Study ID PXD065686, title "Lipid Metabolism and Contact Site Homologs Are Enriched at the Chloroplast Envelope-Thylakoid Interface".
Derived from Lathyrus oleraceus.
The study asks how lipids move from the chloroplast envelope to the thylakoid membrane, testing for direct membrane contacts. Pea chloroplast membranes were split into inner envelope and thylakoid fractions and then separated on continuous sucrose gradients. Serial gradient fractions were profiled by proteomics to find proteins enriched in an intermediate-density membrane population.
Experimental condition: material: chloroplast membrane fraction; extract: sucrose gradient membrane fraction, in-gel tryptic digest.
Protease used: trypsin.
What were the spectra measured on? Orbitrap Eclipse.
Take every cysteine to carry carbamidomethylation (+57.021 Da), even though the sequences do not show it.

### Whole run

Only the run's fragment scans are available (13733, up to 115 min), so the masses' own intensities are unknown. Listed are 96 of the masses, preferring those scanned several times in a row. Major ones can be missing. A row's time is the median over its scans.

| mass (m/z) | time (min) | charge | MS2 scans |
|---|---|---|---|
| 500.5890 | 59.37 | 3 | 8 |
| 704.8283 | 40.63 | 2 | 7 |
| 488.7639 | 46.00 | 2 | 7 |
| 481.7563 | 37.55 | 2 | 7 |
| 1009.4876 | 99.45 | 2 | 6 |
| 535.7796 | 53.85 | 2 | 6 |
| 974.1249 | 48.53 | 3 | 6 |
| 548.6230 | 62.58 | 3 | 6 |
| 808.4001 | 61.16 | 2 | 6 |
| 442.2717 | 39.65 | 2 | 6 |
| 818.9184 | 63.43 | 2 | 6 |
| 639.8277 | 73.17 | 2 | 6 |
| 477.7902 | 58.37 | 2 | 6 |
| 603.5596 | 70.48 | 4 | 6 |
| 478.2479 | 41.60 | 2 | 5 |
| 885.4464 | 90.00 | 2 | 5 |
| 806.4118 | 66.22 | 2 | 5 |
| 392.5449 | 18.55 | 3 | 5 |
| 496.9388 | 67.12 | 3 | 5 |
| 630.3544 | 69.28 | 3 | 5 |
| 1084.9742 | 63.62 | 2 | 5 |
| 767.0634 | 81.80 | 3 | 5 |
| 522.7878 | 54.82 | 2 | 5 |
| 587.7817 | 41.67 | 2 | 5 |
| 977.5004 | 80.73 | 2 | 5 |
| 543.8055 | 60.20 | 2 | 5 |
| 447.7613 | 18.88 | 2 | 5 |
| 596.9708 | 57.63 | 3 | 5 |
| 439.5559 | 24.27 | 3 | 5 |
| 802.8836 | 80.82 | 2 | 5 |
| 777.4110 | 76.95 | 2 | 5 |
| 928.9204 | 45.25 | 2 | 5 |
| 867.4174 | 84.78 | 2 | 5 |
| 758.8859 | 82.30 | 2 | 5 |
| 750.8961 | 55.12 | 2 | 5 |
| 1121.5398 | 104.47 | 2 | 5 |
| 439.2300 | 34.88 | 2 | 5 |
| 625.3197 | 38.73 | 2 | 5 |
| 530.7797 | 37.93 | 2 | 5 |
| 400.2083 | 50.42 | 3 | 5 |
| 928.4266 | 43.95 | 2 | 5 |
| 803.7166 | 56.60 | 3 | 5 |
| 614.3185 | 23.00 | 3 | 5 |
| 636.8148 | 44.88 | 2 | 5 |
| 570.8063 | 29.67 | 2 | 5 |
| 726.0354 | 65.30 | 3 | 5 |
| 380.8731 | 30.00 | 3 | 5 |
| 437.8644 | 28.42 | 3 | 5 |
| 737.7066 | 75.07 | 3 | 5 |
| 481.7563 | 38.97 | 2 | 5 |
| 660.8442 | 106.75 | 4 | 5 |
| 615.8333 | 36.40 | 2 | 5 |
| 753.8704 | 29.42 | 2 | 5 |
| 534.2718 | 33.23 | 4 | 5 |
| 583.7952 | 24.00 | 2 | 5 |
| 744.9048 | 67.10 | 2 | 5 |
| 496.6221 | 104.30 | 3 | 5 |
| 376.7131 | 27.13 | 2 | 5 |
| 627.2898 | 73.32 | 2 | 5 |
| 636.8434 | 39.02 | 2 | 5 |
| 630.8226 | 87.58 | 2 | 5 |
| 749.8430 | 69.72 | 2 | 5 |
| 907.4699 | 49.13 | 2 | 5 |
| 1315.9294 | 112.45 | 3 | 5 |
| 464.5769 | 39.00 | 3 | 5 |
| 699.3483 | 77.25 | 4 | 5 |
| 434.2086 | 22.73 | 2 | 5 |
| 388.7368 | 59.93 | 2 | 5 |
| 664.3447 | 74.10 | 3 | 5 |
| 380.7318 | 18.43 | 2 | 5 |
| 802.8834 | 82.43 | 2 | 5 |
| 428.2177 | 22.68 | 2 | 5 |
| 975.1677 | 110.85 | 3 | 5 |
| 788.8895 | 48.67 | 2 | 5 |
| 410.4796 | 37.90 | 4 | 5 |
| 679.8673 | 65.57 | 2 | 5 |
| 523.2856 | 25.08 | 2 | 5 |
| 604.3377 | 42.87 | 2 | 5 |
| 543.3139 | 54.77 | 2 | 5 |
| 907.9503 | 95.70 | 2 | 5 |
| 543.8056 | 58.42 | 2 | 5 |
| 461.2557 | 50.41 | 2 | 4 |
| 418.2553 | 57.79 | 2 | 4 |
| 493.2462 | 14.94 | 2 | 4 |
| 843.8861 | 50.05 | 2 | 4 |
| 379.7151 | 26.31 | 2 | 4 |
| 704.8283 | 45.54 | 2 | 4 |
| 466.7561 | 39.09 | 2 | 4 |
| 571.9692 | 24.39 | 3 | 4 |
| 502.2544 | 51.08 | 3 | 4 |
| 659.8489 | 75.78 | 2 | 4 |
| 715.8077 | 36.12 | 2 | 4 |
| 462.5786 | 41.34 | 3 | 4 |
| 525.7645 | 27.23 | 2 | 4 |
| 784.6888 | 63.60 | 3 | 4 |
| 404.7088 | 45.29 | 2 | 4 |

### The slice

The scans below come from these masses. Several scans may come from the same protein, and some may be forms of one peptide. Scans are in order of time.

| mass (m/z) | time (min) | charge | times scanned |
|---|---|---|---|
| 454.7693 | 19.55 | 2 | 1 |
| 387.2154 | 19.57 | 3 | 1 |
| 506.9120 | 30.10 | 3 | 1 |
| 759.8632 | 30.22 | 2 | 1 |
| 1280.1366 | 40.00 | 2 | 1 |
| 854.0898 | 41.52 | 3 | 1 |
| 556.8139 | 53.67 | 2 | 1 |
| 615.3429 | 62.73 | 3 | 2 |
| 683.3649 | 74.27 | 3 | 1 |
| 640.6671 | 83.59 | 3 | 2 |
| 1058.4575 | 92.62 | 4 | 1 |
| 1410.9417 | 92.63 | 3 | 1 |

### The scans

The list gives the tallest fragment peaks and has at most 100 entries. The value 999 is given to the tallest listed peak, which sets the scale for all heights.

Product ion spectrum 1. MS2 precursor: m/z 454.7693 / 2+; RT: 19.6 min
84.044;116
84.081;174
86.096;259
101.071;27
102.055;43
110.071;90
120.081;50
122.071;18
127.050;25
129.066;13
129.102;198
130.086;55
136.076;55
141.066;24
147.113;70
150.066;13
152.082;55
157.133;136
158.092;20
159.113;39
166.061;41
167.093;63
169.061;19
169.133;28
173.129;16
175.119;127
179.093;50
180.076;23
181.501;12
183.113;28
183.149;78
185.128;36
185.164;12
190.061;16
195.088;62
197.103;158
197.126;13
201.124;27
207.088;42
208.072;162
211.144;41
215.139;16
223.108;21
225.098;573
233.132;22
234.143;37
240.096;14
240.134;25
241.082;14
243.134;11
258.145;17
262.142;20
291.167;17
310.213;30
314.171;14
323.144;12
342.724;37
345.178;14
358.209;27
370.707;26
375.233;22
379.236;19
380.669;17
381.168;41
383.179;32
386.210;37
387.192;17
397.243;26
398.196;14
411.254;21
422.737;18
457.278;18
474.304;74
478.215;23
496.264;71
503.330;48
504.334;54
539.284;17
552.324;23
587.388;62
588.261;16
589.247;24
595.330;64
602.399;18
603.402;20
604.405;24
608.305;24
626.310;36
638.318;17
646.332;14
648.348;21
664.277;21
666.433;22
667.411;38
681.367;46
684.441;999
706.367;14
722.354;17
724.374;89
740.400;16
Leading candidate: SHPIVSIR
Chance of being right: 99%
Assigned peaks:
ion	m/z
y1	175.119
y3	375.233
y4	474.304
y5	587.388
y6	684.441
y6++	342.724
y7++	411.254
b2	225.098
y1-NH3	158.092
y3-NH3	358.209
y4-NH3	457.278
y6-H2O	666.433
y6-NH3	667.411
b2-H2O	207.088
a2	197.103
SI-CO internal	173.129
SI-H2O internal	183.113
PI-CO internal	183.149
SI internal	201.124
PI internal	211.144
PIV internal	310.213
PIVS internal	397.243
immonium L/I	86.096
immonium H	110.071

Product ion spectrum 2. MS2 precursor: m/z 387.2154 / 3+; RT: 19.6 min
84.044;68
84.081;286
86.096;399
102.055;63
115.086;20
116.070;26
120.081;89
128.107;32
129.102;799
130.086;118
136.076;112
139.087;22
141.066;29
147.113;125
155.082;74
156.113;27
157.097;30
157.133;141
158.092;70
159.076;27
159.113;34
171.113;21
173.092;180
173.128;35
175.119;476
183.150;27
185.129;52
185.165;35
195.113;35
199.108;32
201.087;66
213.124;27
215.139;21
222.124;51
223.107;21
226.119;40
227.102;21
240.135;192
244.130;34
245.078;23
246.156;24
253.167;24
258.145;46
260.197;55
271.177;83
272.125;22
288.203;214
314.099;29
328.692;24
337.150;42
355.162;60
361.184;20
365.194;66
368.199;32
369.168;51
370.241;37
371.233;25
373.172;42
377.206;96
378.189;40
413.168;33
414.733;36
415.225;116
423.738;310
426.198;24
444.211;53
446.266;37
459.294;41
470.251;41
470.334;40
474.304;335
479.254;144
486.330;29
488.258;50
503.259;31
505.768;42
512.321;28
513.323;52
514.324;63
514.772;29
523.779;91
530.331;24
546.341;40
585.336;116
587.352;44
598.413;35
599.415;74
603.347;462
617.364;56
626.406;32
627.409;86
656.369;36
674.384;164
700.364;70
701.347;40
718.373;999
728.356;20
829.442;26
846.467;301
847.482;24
Leading candidate: LAEKDESVLR
Chance of being right: 99%
Assigned peaks:
ion	m/z
y1	175.119
y2	288.203
y4	474.304
y5	603.347
y6	718.373
y7	846.467
y7++	423.738
y8++	488.258
y9++	523.779
b2	185.129
y1-NH3	158.092
y2-NH3	271.177
y3-NH3	370.241
y5-H2O	585.336
y6-H2O	700.364
y6-NH3	701.347
y7-NH3	829.442
y7-H2O++	414.733
y7-NH3++	415.225
y8-H2O++	479.254
y9-H2O++	514.772
b4-NH3++	213.124
a2	157.133
AE-CO internal	173.092
AE internal	201.087
EK-H2O internal	240.135
KD internal	244.130
DE internal	245.078
EK internal	258.145
EKD-H2O internal	355.162
EKD internal	373.172
AEKD internal	444.211
immonium E-H2O	84.044
immonium K-NH3	84.081
immonium L/I	86.096
immonium E	102.055

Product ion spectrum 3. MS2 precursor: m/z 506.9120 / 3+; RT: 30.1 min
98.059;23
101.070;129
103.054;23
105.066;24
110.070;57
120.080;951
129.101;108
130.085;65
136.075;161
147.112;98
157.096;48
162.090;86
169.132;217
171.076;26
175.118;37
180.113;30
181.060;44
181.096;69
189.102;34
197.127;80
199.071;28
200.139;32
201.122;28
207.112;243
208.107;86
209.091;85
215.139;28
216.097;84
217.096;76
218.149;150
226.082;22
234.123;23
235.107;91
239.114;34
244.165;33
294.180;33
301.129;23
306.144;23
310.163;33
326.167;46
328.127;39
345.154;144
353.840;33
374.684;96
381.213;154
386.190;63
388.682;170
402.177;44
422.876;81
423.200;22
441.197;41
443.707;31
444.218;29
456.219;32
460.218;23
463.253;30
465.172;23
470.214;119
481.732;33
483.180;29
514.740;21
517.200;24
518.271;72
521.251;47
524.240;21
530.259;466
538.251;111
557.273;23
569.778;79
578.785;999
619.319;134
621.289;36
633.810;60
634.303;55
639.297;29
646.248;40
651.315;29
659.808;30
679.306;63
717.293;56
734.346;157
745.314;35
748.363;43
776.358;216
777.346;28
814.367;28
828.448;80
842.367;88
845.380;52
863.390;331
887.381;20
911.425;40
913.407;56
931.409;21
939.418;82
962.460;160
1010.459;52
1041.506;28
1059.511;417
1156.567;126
Leading candidate: FSQPPVEDTHYAK
Chance of being right: 99%
Assigned peaks:
ion	m/z
y1	147.112
y2	218.149
y3	381.213
y4	518.271
y5	619.319
y5++	310.163
y6	734.346
y7	863.390
y8	962.460
y8++	481.732
y9	1059.511
y9++	530.259
y10	1156.567
y10++	578.785
y10+++	386.190
b2	235.107
b4	460.218
b5	557.273
y1-H2O	129.101
y1-NH3	130.085
y2-H2O	200.139
y2-NH3	201.122
y7-H2O	845.380
y9-H2O	1041.506
y9-H2O++	521.251
y10-H2O++	569.778
y11-H2O++	633.810
y11-NH3++	634.303
b2-H2O	217.096
b3-H2O	345.154
a2	207.112
PV-CO internal	169.132
PV internal	197.127
SQ internal	216.097
TH internal	239.114
PPV internal	294.180
HY internal	301.129
THY internal	402.177
PVED internal	441.197
EDTH internal	483.180
DTHY internal	517.200
PPVED internal	538.251
PPVEDT internal	639.297
PVEDTH internal	679.306
immonium Q	101.070
immonium H	110.070
immonium F	120.080
immonium Y	136.075

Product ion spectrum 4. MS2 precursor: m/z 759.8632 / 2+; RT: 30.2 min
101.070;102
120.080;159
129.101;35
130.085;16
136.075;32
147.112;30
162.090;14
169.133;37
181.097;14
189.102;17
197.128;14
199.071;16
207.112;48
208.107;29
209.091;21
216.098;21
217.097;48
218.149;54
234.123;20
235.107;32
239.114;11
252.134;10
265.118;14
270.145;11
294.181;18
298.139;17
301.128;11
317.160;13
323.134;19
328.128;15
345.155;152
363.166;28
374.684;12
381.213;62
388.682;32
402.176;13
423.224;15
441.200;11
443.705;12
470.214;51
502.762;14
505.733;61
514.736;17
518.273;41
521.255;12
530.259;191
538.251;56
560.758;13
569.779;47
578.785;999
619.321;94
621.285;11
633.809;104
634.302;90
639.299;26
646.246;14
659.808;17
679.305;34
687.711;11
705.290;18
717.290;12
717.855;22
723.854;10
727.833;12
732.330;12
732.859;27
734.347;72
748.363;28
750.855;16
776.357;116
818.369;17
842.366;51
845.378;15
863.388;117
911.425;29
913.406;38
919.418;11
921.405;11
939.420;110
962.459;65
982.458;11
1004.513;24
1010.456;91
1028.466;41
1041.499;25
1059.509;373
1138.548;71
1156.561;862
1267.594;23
The same neutral mass as scan 3, at another charge and at about the same time. Recurring here: scan 3's y5, y6, y7, y8, y9, y9++, y10 and y10++.
Leading candidate: FSQPPVEDTHYAK
Chance of being right: 99%
Assigned peaks:
ion	m/z
y1	147.112
y2	218.149
y3	381.213
y4	518.273
y5	619.321
y6	734.347
y7	863.388
y8	962.459
y9	1059.509
y9++	530.259
y10	1156.561
y10++	578.785
b2	235.107
b3	363.166
y1-H2O	129.101
y1-NH3	130.085
y7-H2O	845.378
y9-H2O	1041.499
y9-H2O++	521.255
y10-H2O	1138.548
y10-H2O++	569.779
y11-NH3	1267.594
y11-H2O++	633.809
y11-NH3++	634.302
b2-H2O	217.097
b3-H2O	345.155
b10-H2O++	560.758
a2	207.112
parent-H2O++	750.855
PV-CO internal	169.133
PV internal	197.128
SQ internal	216.098
TH internal	239.114
PPV internal	294.181
HY internal	301.128
THY internal	402.176
PPVE internal	423.224
PVED internal	441.200
PPVED internal	538.251
PPVEDT internal	639.299
PVEDTH internal	679.305
immonium Q	101.070
immonium F	120.080
immonium Y	136.075

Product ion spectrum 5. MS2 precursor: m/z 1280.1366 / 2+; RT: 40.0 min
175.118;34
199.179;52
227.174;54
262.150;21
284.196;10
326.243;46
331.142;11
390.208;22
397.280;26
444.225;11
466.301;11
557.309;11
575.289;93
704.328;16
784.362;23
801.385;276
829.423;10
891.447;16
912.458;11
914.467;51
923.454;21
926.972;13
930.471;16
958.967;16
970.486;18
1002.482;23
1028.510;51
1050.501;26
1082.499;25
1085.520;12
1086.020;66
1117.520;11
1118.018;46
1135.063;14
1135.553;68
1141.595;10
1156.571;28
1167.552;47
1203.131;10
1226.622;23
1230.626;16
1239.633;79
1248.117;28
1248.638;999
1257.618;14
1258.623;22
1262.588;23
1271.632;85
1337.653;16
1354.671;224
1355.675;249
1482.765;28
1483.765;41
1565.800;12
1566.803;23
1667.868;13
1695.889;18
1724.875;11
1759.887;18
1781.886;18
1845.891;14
Leading candidate: IIVACSAGGTM(+15.99)KPTQNLPEGQQSR
Chance of being right: 99%
Assigned peaks:
ion	m/z
y1	175.118
y2	262.150
y3	390.208
y5	575.289
y6	704.328
y7	801.385
y8	914.467
y9	1028.510
y10	1156.571
y11	1257.618
y12	1354.671
y13	1482.765
y21++	1117.520
b2	227.174
b3	326.243
b4	397.280
b5	557.309
b9	829.423
b10	930.471
b21++	1085.520
y7-NH3	784.362
y12-NH3	1337.653
y14-CH4SO	1565.800
b10-H2O	912.458
b12-CH4SO	1141.595
a2	199.179
parent-NH3++	1271.632
IVA internal	284.196
VAC internal	331.142
IVAC internal	444.225
y12 iso1	1355.675
y13 iso1	1483.765
y14-CH4SO iso1	1566.803

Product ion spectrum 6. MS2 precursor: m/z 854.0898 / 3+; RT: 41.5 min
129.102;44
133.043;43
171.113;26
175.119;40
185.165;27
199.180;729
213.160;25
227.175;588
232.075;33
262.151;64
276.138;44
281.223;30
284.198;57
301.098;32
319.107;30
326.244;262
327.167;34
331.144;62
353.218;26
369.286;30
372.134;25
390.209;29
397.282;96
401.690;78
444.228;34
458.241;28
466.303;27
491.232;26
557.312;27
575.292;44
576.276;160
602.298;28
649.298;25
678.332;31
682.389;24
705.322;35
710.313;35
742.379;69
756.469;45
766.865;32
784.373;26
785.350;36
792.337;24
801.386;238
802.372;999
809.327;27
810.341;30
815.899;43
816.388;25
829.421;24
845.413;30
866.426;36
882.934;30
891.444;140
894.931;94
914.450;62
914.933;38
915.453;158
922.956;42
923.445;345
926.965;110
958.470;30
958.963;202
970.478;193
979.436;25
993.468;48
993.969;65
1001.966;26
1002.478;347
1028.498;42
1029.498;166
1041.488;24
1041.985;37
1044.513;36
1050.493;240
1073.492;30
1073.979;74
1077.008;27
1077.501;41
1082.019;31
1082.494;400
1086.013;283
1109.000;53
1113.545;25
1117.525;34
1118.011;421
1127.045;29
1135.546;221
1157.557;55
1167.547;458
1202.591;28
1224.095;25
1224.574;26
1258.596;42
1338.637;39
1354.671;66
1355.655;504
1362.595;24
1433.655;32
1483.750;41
Compared with scan 5, this peptide measures about 0.99 Da heavier. Recurring here: that scan's b2, b3, b4, b5, b9, y1, y2 and y3. Shifted by that mass: that scan's y5 to 576.276, y6 to 705.322, y7 to 802.372, y8 to 915.453, y9 to 1029.498.
Leading candidate: IIVACSAGGTM(+15.99)KPTQNLPEGQ(+0.98)QSR
Chance of being right: 85%
Next best: IIVACSAGGTM(+15.99)KPTQNLPEGQQ(+0.98)SR - 10%
Assigned peaks, taking the likeliest candidate:
ion	m/z
y1	175.119
y2	262.151
y3	390.209
y5	576.276
y6	705.322
y7	802.372
y7++	401.690
y8	915.453
y9	1029.498
y10	1157.557
y11	1258.596
y12	1355.655
y12++	678.332
y13	1483.750
y13++	742.379
y14++	815.899
y15++	866.426
y16++	894.931
y17++	923.445
y18++	958.963
y19++	1002.478
y20++	1082.494
y21++	1118.011
y22++	1167.547
y23++	1224.095
b2	227.175
b3	326.244
b4	397.282
b5	557.312
b9	829.421
b11	1077.501
y7-NH3	785.350
y12-NH3	1338.637
y17-CH4SO++	891.444
y17-NH3++	914.933
y18-CH4SO++	926.965
y19-CH4SO++	970.478
y19-H2O++	993.468
y19-NH3++	993.969
y20-CH4SO++	1050.493
y20-H2O++	1073.492
y20-NH3++	1073.979
y21-CH4SO++	1086.013
y21-H2O++	1109.000
y22-CH4SO++	1135.546
a2	199.180
a4	369.286
VA internal	171.113
IV-CO internal	185.165
IV internal	213.160
AC internal	232.075
M(+15.99)K internal	276.138
IVA internal	284.198
ACS-H2O internal	301.098
ACS internal	319.107
PTQ internal	327.167
VAC internal	331.144
IVAC internal	444.228
immonium C(cam)	133.043

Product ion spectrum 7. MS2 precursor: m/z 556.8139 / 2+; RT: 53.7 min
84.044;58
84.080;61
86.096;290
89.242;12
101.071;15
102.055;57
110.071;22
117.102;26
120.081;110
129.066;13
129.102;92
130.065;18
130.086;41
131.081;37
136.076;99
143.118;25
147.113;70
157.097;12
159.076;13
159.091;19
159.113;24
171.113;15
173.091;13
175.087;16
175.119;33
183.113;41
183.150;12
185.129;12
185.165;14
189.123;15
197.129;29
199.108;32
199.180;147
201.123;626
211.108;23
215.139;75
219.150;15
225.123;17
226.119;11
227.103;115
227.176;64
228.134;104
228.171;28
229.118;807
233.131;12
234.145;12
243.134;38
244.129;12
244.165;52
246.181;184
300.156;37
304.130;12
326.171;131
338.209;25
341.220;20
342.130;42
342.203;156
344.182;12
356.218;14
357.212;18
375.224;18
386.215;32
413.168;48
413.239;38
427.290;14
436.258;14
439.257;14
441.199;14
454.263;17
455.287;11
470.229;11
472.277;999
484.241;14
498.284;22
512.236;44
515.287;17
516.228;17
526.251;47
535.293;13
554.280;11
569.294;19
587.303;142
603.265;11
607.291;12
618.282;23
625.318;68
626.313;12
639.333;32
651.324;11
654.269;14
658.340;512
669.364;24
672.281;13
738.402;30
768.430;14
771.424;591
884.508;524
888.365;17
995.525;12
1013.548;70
Leading candidate: VQ(+0.98)ILADPEVK
Chance of being right: 99%
Assigned peaks:
ion	m/z
y1	147.113
y2	246.181
y3	375.224
y4	472.277
y5	587.303
y6	658.340
y7	771.424
y7++	386.215
y8	884.508
y9	1013.548
b2	229.118
b3	342.203
b4	455.287
b7	738.402
y1-H2O	129.102
y1-NH3	130.086
y2-H2O	228.171
y3-H2O	357.212
y4-H2O	454.263
y5-H2O	569.294
b2-H2O	211.108
a2	201.123
a4	427.290
LA internal	185.129
PE-CO internal	199.108
IL-CO internal	199.180
Q(+0.98)I-CO internal	215.139
PE internal	227.103
IL internal	227.176
Q(+0.98)I internal	243.134
LAD internal	300.156
PEV internal	326.171
DPE internal	342.130
Q(+0.98)IL internal	356.218
ADPE internal	413.168
ILAD internal	413.239
DPEV internal	441.199
immonium E-H2O	84.044
immonium K-NH3	84.080
immonium L/I	86.096
immonium E	102.055

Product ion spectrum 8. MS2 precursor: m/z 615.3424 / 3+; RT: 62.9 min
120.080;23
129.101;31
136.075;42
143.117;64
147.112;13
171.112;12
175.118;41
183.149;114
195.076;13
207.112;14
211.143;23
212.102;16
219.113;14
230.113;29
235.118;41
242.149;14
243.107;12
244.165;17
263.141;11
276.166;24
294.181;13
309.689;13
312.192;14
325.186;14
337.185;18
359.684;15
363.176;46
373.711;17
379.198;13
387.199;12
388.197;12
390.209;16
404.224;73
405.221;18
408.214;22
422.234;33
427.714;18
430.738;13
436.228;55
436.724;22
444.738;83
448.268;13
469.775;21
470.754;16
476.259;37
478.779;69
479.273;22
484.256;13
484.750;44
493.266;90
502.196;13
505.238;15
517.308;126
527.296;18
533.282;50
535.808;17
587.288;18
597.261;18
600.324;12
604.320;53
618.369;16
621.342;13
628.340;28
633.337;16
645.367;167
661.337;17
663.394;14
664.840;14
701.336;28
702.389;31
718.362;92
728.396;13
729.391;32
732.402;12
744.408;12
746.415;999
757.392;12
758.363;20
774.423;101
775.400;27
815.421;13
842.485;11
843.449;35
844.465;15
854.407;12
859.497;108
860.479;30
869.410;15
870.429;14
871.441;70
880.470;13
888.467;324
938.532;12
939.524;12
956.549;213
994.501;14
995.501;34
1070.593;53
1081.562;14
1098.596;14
Leading candidate: GLPHQIQNPITQIQTR
Chance of being right: 99%
Assigned peaks:
ion	m/z
y1	175.118
y2	276.166
y3	404.224
y4	517.308
y5	645.367
y6	746.415
y6++	373.711
y7	859.497
y8	956.549
y8++	478.779
y9	1070.593
b2	171.112
b4	405.221
b5	533.282
b7	774.423
b8	888.467
b8++	444.738
b9++	493.266
b10	1098.596
b11++	600.324
y3-NH3	387.199
y5-NH3	628.340
y6-NH3	729.391
y8-H2O	938.532
y8-NH3	939.524
y8-H2O++	469.775
b7-NH3	757.392
b7-NH3++	379.198
b8-NH3	871.441
b8-NH3++	436.228
b9-H2O++	484.256
b9-NH3++	484.750
a2	143.117
LP-CO internal	183.149
LP internal	211.143
NP internal	212.102
TQ internal	230.113
PH internal	235.118
QI internal	242.149
QN internal	243.107
PIT-H2O internal	294.181
PIT internal	312.192
NPI internal	325.186
PHQ internal	363.176
LPHQ internal	476.259
PHQIQ internal	604.320
PHQIQN internal	718.362

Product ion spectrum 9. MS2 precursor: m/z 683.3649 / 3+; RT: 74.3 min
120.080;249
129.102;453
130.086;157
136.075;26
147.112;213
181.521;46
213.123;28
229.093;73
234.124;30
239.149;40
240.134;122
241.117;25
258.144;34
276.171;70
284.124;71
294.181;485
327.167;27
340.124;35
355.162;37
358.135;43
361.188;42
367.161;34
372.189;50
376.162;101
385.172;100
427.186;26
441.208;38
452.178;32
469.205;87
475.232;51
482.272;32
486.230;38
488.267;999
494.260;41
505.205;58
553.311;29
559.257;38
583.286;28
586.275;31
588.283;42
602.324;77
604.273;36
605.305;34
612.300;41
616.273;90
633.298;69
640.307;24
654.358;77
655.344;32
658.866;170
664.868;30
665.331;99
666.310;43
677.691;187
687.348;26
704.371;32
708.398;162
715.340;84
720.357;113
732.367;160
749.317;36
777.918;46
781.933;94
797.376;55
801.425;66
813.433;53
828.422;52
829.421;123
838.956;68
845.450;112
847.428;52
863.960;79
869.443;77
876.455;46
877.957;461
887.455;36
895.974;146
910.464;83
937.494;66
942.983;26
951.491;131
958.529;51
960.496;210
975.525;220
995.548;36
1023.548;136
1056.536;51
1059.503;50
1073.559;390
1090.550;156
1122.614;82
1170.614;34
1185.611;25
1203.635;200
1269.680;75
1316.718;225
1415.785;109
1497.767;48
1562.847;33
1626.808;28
Leading candidate: KENNFVILDVRPEAEFK
Chance of being right: 99%
Assigned peaks:
ion	m/z
y1	147.112
y2	294.181
y4	494.260
y6	720.357
y7	876.455
y8	975.525
y8++	488.267
y9	1090.550
y10	1203.635
y10++	602.324
y11	1316.718
y11++	658.866
y12	1415.785
y12++	708.398
y13	1562.847
y13++	781.933
y14++	838.956
y15++	895.974
y16++	960.496
b2	258.144
b3	372.189
b4	486.230
b5	633.298
b6	732.367
b7	845.450
b8	958.529
b9	1073.559
b11++	664.868
b13++	777.918
b14++	813.433
b15++	877.957
b16++	951.491
y1-H2O	129.102
y1-NH3	130.086
y2-H2O	276.171
y15-NH3++	887.455
b2-H2O	240.134
b2-NH3	241.117
b3-NH3	355.162
b4-NH3	469.205
b5-NH3	616.273
b6-NH3	715.340
b7-NH3	828.422
b9-NH3	1056.536
b15-NH3++	869.443
b16-NH3++	942.983
a5	605.305
a6	704.371
parent-NH3+++	677.691
NN internal	229.093
ENN-H2O internal	340.124
ENN internal	358.135
NFV internal	361.188
NNF internal	376.162
NNFV internal	475.232
VRPE internal	482.272
ENNF internal	505.205
immonium F	120.080

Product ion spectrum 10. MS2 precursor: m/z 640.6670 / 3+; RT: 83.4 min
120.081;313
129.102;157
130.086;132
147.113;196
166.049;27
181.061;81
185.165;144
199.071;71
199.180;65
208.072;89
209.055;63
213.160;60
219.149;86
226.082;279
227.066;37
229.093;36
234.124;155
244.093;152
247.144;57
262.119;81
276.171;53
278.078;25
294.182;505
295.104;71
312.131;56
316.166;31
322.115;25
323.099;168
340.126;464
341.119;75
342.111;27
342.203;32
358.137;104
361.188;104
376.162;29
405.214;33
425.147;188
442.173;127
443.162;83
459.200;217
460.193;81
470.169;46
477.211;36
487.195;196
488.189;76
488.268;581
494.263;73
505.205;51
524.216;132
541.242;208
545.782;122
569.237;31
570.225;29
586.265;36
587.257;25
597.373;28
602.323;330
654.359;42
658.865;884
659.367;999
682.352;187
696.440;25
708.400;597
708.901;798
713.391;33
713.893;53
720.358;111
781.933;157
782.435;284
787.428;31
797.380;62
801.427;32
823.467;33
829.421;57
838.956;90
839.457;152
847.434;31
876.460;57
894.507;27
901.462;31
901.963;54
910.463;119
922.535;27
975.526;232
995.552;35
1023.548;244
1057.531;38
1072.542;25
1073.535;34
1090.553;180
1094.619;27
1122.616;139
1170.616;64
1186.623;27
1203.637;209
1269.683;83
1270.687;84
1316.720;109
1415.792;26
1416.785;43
Relative to scan 9, the neutral mass is about 128.09 Da lighter. Recurring here: scan 9's y10, y10++, y11, y11++, y12, y12++, y13++ and y14++. Shifted by that mass: that scan's b3 to 244.093 (b2 here), b4 to 358.137 (b3 here), b5 to 505.205 (b4 here).
Leading candidate: ENNFVILDVRPEAEFK
Chance of being right: 99%
Assigned peaks:
ion	m/z
y1	147.113
y2	294.182
y4	494.263
y6	720.358
y7	876.460
y8	975.526
y8++	488.268
y9	1090.553
y9++	545.782
y10	1203.637
y10++	602.323
y11	1316.720
y11++	658.865
y12	1415.792
y12++	708.400
y13++	781.933
y14++	838.956
b2	244.093
b3	358.137
b4	505.205
y1-H2O	129.102
y1-NH3	130.086
y2-H2O	276.171
y3-H2O	405.214
y9-H2O	1072.542
y9-NH3	1073.535
y10-NH3	1186.623
b2-H2O	226.082
b2-NH3	227.066
b3-H2O	340.126
b4-H2O	487.195
b5-H2O	586.265
a4	477.211
VI-CO internal	185.165
VI internal	213.160
FV-CO internal	219.149
NN internal	229.093
NF-CO internal	234.124
FV internal	247.144
NF internal	262.119
ILD internal	342.203
NFV internal	361.188
NNF internal	376.162
immonium F	120.081
y11++ iso1	659.367
y12++ iso1	708.901
y13++ iso1	782.435
y14++ iso1	839.457
y12 iso1	1416.785

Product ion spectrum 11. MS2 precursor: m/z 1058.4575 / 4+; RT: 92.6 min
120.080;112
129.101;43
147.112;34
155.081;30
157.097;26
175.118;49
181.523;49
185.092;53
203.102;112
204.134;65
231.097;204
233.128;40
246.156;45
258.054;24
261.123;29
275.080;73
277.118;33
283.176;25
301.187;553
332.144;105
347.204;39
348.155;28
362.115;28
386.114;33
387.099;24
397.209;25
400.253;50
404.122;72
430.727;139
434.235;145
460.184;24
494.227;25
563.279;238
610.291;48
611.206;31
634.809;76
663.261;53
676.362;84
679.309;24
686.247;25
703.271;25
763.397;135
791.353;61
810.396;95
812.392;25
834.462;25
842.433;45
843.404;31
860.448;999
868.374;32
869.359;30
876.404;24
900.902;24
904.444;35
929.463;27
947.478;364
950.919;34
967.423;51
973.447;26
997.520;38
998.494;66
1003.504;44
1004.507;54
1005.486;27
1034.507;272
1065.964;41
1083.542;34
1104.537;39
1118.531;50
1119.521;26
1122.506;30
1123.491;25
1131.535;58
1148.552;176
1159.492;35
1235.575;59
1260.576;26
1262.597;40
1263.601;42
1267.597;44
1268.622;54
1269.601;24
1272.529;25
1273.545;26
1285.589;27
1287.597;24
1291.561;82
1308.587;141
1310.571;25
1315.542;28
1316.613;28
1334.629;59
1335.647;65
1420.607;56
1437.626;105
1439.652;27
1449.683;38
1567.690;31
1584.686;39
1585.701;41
Leading candidate: TETPYSEADKIVDSM(+15.99)NFGELCNEFECNSSPSIESTAR
Chance of being right: 99%
Assigned peaks:
ion	m/z
y1	175.118
y2	246.156
y3	347.204
y4	434.235
y5	563.279
y6	676.362
y7	763.397
y8	860.448
y8++	430.727
y9	947.478
y10	1034.507
y11	1148.552
y12	1308.587
y13	1437.626
y14	1584.686
b2	231.097
b3	332.144
b10	1122.506
b11	1235.575
b12	1334.629
b13	1449.683
b19++	1065.964
y8-H2O	842.433
y9-H2O	929.463
y11-NH3	1131.535
y12-NH3	1291.561
y13-NH3	1420.607
y14-NH3	1567.690
b23-NH3++	1315.542
a2	203.102
SP-CO internal	157.097
SP internal	185.092
PY-CO internal	233.128
PY internal	261.123
CN internal	275.080
EF internal	277.118
PYS internal	348.155
CNS internal	362.115
CNE-H2O internal	386.114
CNE internal	404.122
GELC internal	460.184
PYSEAD internal	663.261
immonium F	120.080
y14 iso1	1585.701

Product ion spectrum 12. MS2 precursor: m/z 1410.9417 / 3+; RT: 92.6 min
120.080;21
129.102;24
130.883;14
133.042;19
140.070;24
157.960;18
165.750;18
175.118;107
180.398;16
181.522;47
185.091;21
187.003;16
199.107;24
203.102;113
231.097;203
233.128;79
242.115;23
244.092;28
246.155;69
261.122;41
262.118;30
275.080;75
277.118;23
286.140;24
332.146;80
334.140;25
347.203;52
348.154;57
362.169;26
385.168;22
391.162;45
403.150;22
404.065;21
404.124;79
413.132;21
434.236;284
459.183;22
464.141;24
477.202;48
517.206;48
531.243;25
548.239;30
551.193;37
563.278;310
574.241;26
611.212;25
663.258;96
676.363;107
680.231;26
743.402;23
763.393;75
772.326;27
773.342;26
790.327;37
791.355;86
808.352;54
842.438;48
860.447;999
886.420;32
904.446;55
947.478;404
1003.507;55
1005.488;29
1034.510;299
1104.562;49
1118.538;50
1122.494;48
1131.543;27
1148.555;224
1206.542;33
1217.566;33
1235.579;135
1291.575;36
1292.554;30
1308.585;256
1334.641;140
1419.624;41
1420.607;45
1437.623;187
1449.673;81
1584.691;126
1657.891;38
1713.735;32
The same neutral mass as scan 11, in a different charge state and at about the same time. Recurring here: scan 11's y7, y8, y9, y10, y11, y12, y13 and y14.
Leading candidate: TETPYSEADKIVDSM(+15.99)NFGELCNEFECNSSPSIESTAR
Chance of being right: 99%
Assigned peaks:
ion	m/z
y1	175.118
y2	246.155
y3	347.203
y4	434.236
y5	563.278
y6	676.363
y7	763.393
y8	860.447
y9	947.478
y10	1034.510
y11	1148.555
y12	1308.585
y13	1437.623
y14	1584.691
y15	1713.735
b2	231.097
b3	332.146
b10	1122.494
b11	1235.579
b12	1334.641
b13	1449.673
y8-H2O	842.438
y13-H2O	1419.624
y13-NH3	1420.607
b7-H2O	790.327
b11-H2O	1217.566
a2	203.102
SP internal	185.091
TP internal	199.107
PY-CO internal	233.128
NE internal	244.092
PY internal	261.122
NF internal	262.118
CN internal	275.080
EF internal	277.118
FGE internal	334.140
PYS internal	348.154
TPY internal	362.169
NEF internal	391.162
CNE internal	404.124
DSM(+15.99)N internal	464.141
ELCN internal	517.206
CNEF internal	551.193
PYSEAD internal	663.258
immonium F	120.080
immonium C(cam)	133.042

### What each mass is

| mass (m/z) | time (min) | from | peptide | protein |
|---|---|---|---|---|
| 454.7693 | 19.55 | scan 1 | SHPIVSIR | Uncharacterized protein (A0A9D5ARS8) |
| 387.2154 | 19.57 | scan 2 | LAEKDESVLR | NAD(P)-binding domain-containing protein (A0A9D5AXM8) |
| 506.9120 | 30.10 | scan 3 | FSQPPVEDTHYAK | SAM domain-containing protein (A0A9D4WM32) |
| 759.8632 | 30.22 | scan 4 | FSQPPVEDTHYAK | SAM domain-containing protein (A0A9D4WM32) |
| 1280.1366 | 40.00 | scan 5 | IIVACSAGGTM(+15.99)KPTQNLPEGQQSR | Rhodanese domain-containing protein (A0A9D4WPK6) |
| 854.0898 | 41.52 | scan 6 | IIVACSAGGTM(+15.99)KPTQNLPEGQ(+0.98)QSR (site uncertain) | Rhodanese domain-containing protein (A0A9D4WPK6) |
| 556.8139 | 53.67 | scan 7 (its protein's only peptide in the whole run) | VQ(+0.98)ILADPEVK | a variant or close relative of ycf1 (rests on one peptide) |
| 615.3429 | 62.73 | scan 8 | GLPHQIQNPITQIQTR | SAM domain-containing protein (A0A9D4WM32) |
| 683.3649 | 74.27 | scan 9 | KENNFVILDVRPEAEFK | Rhodanese domain-containing protein (A0A9D4WPK6) |
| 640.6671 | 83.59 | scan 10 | ENNFVILDVRPEAEFK | Rhodanese domain-containing protein (A0A9D4WPK6) |
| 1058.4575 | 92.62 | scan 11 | TETPYSEADKIVDSM(+15.99)NFGELCNEFECNSSPSIESTAR | AT1G65230-like protein (A0A9D4XWK2) |
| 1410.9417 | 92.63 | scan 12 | TETPYSEADKIVDSM(+15.99)NFGELCNEFECNSSPSIESTAR | AT1G65230-like protein (A0A9D4XWK2) |

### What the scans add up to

- Scans 3, 4 and 8: 2 peptides of SAM domain-containing protein (KIW84_052208, A0A9D4WM32). These scans cover residues 17-32 and 189-201 of its 270 residues.
- Scans 5, 6, 9 and 10: 3 peptides of Rhodanese domain-containing protein (KIW84_052314, A0A9D4WPK6). These scans cover residues 99-115 and 174-197 of its 234 residues.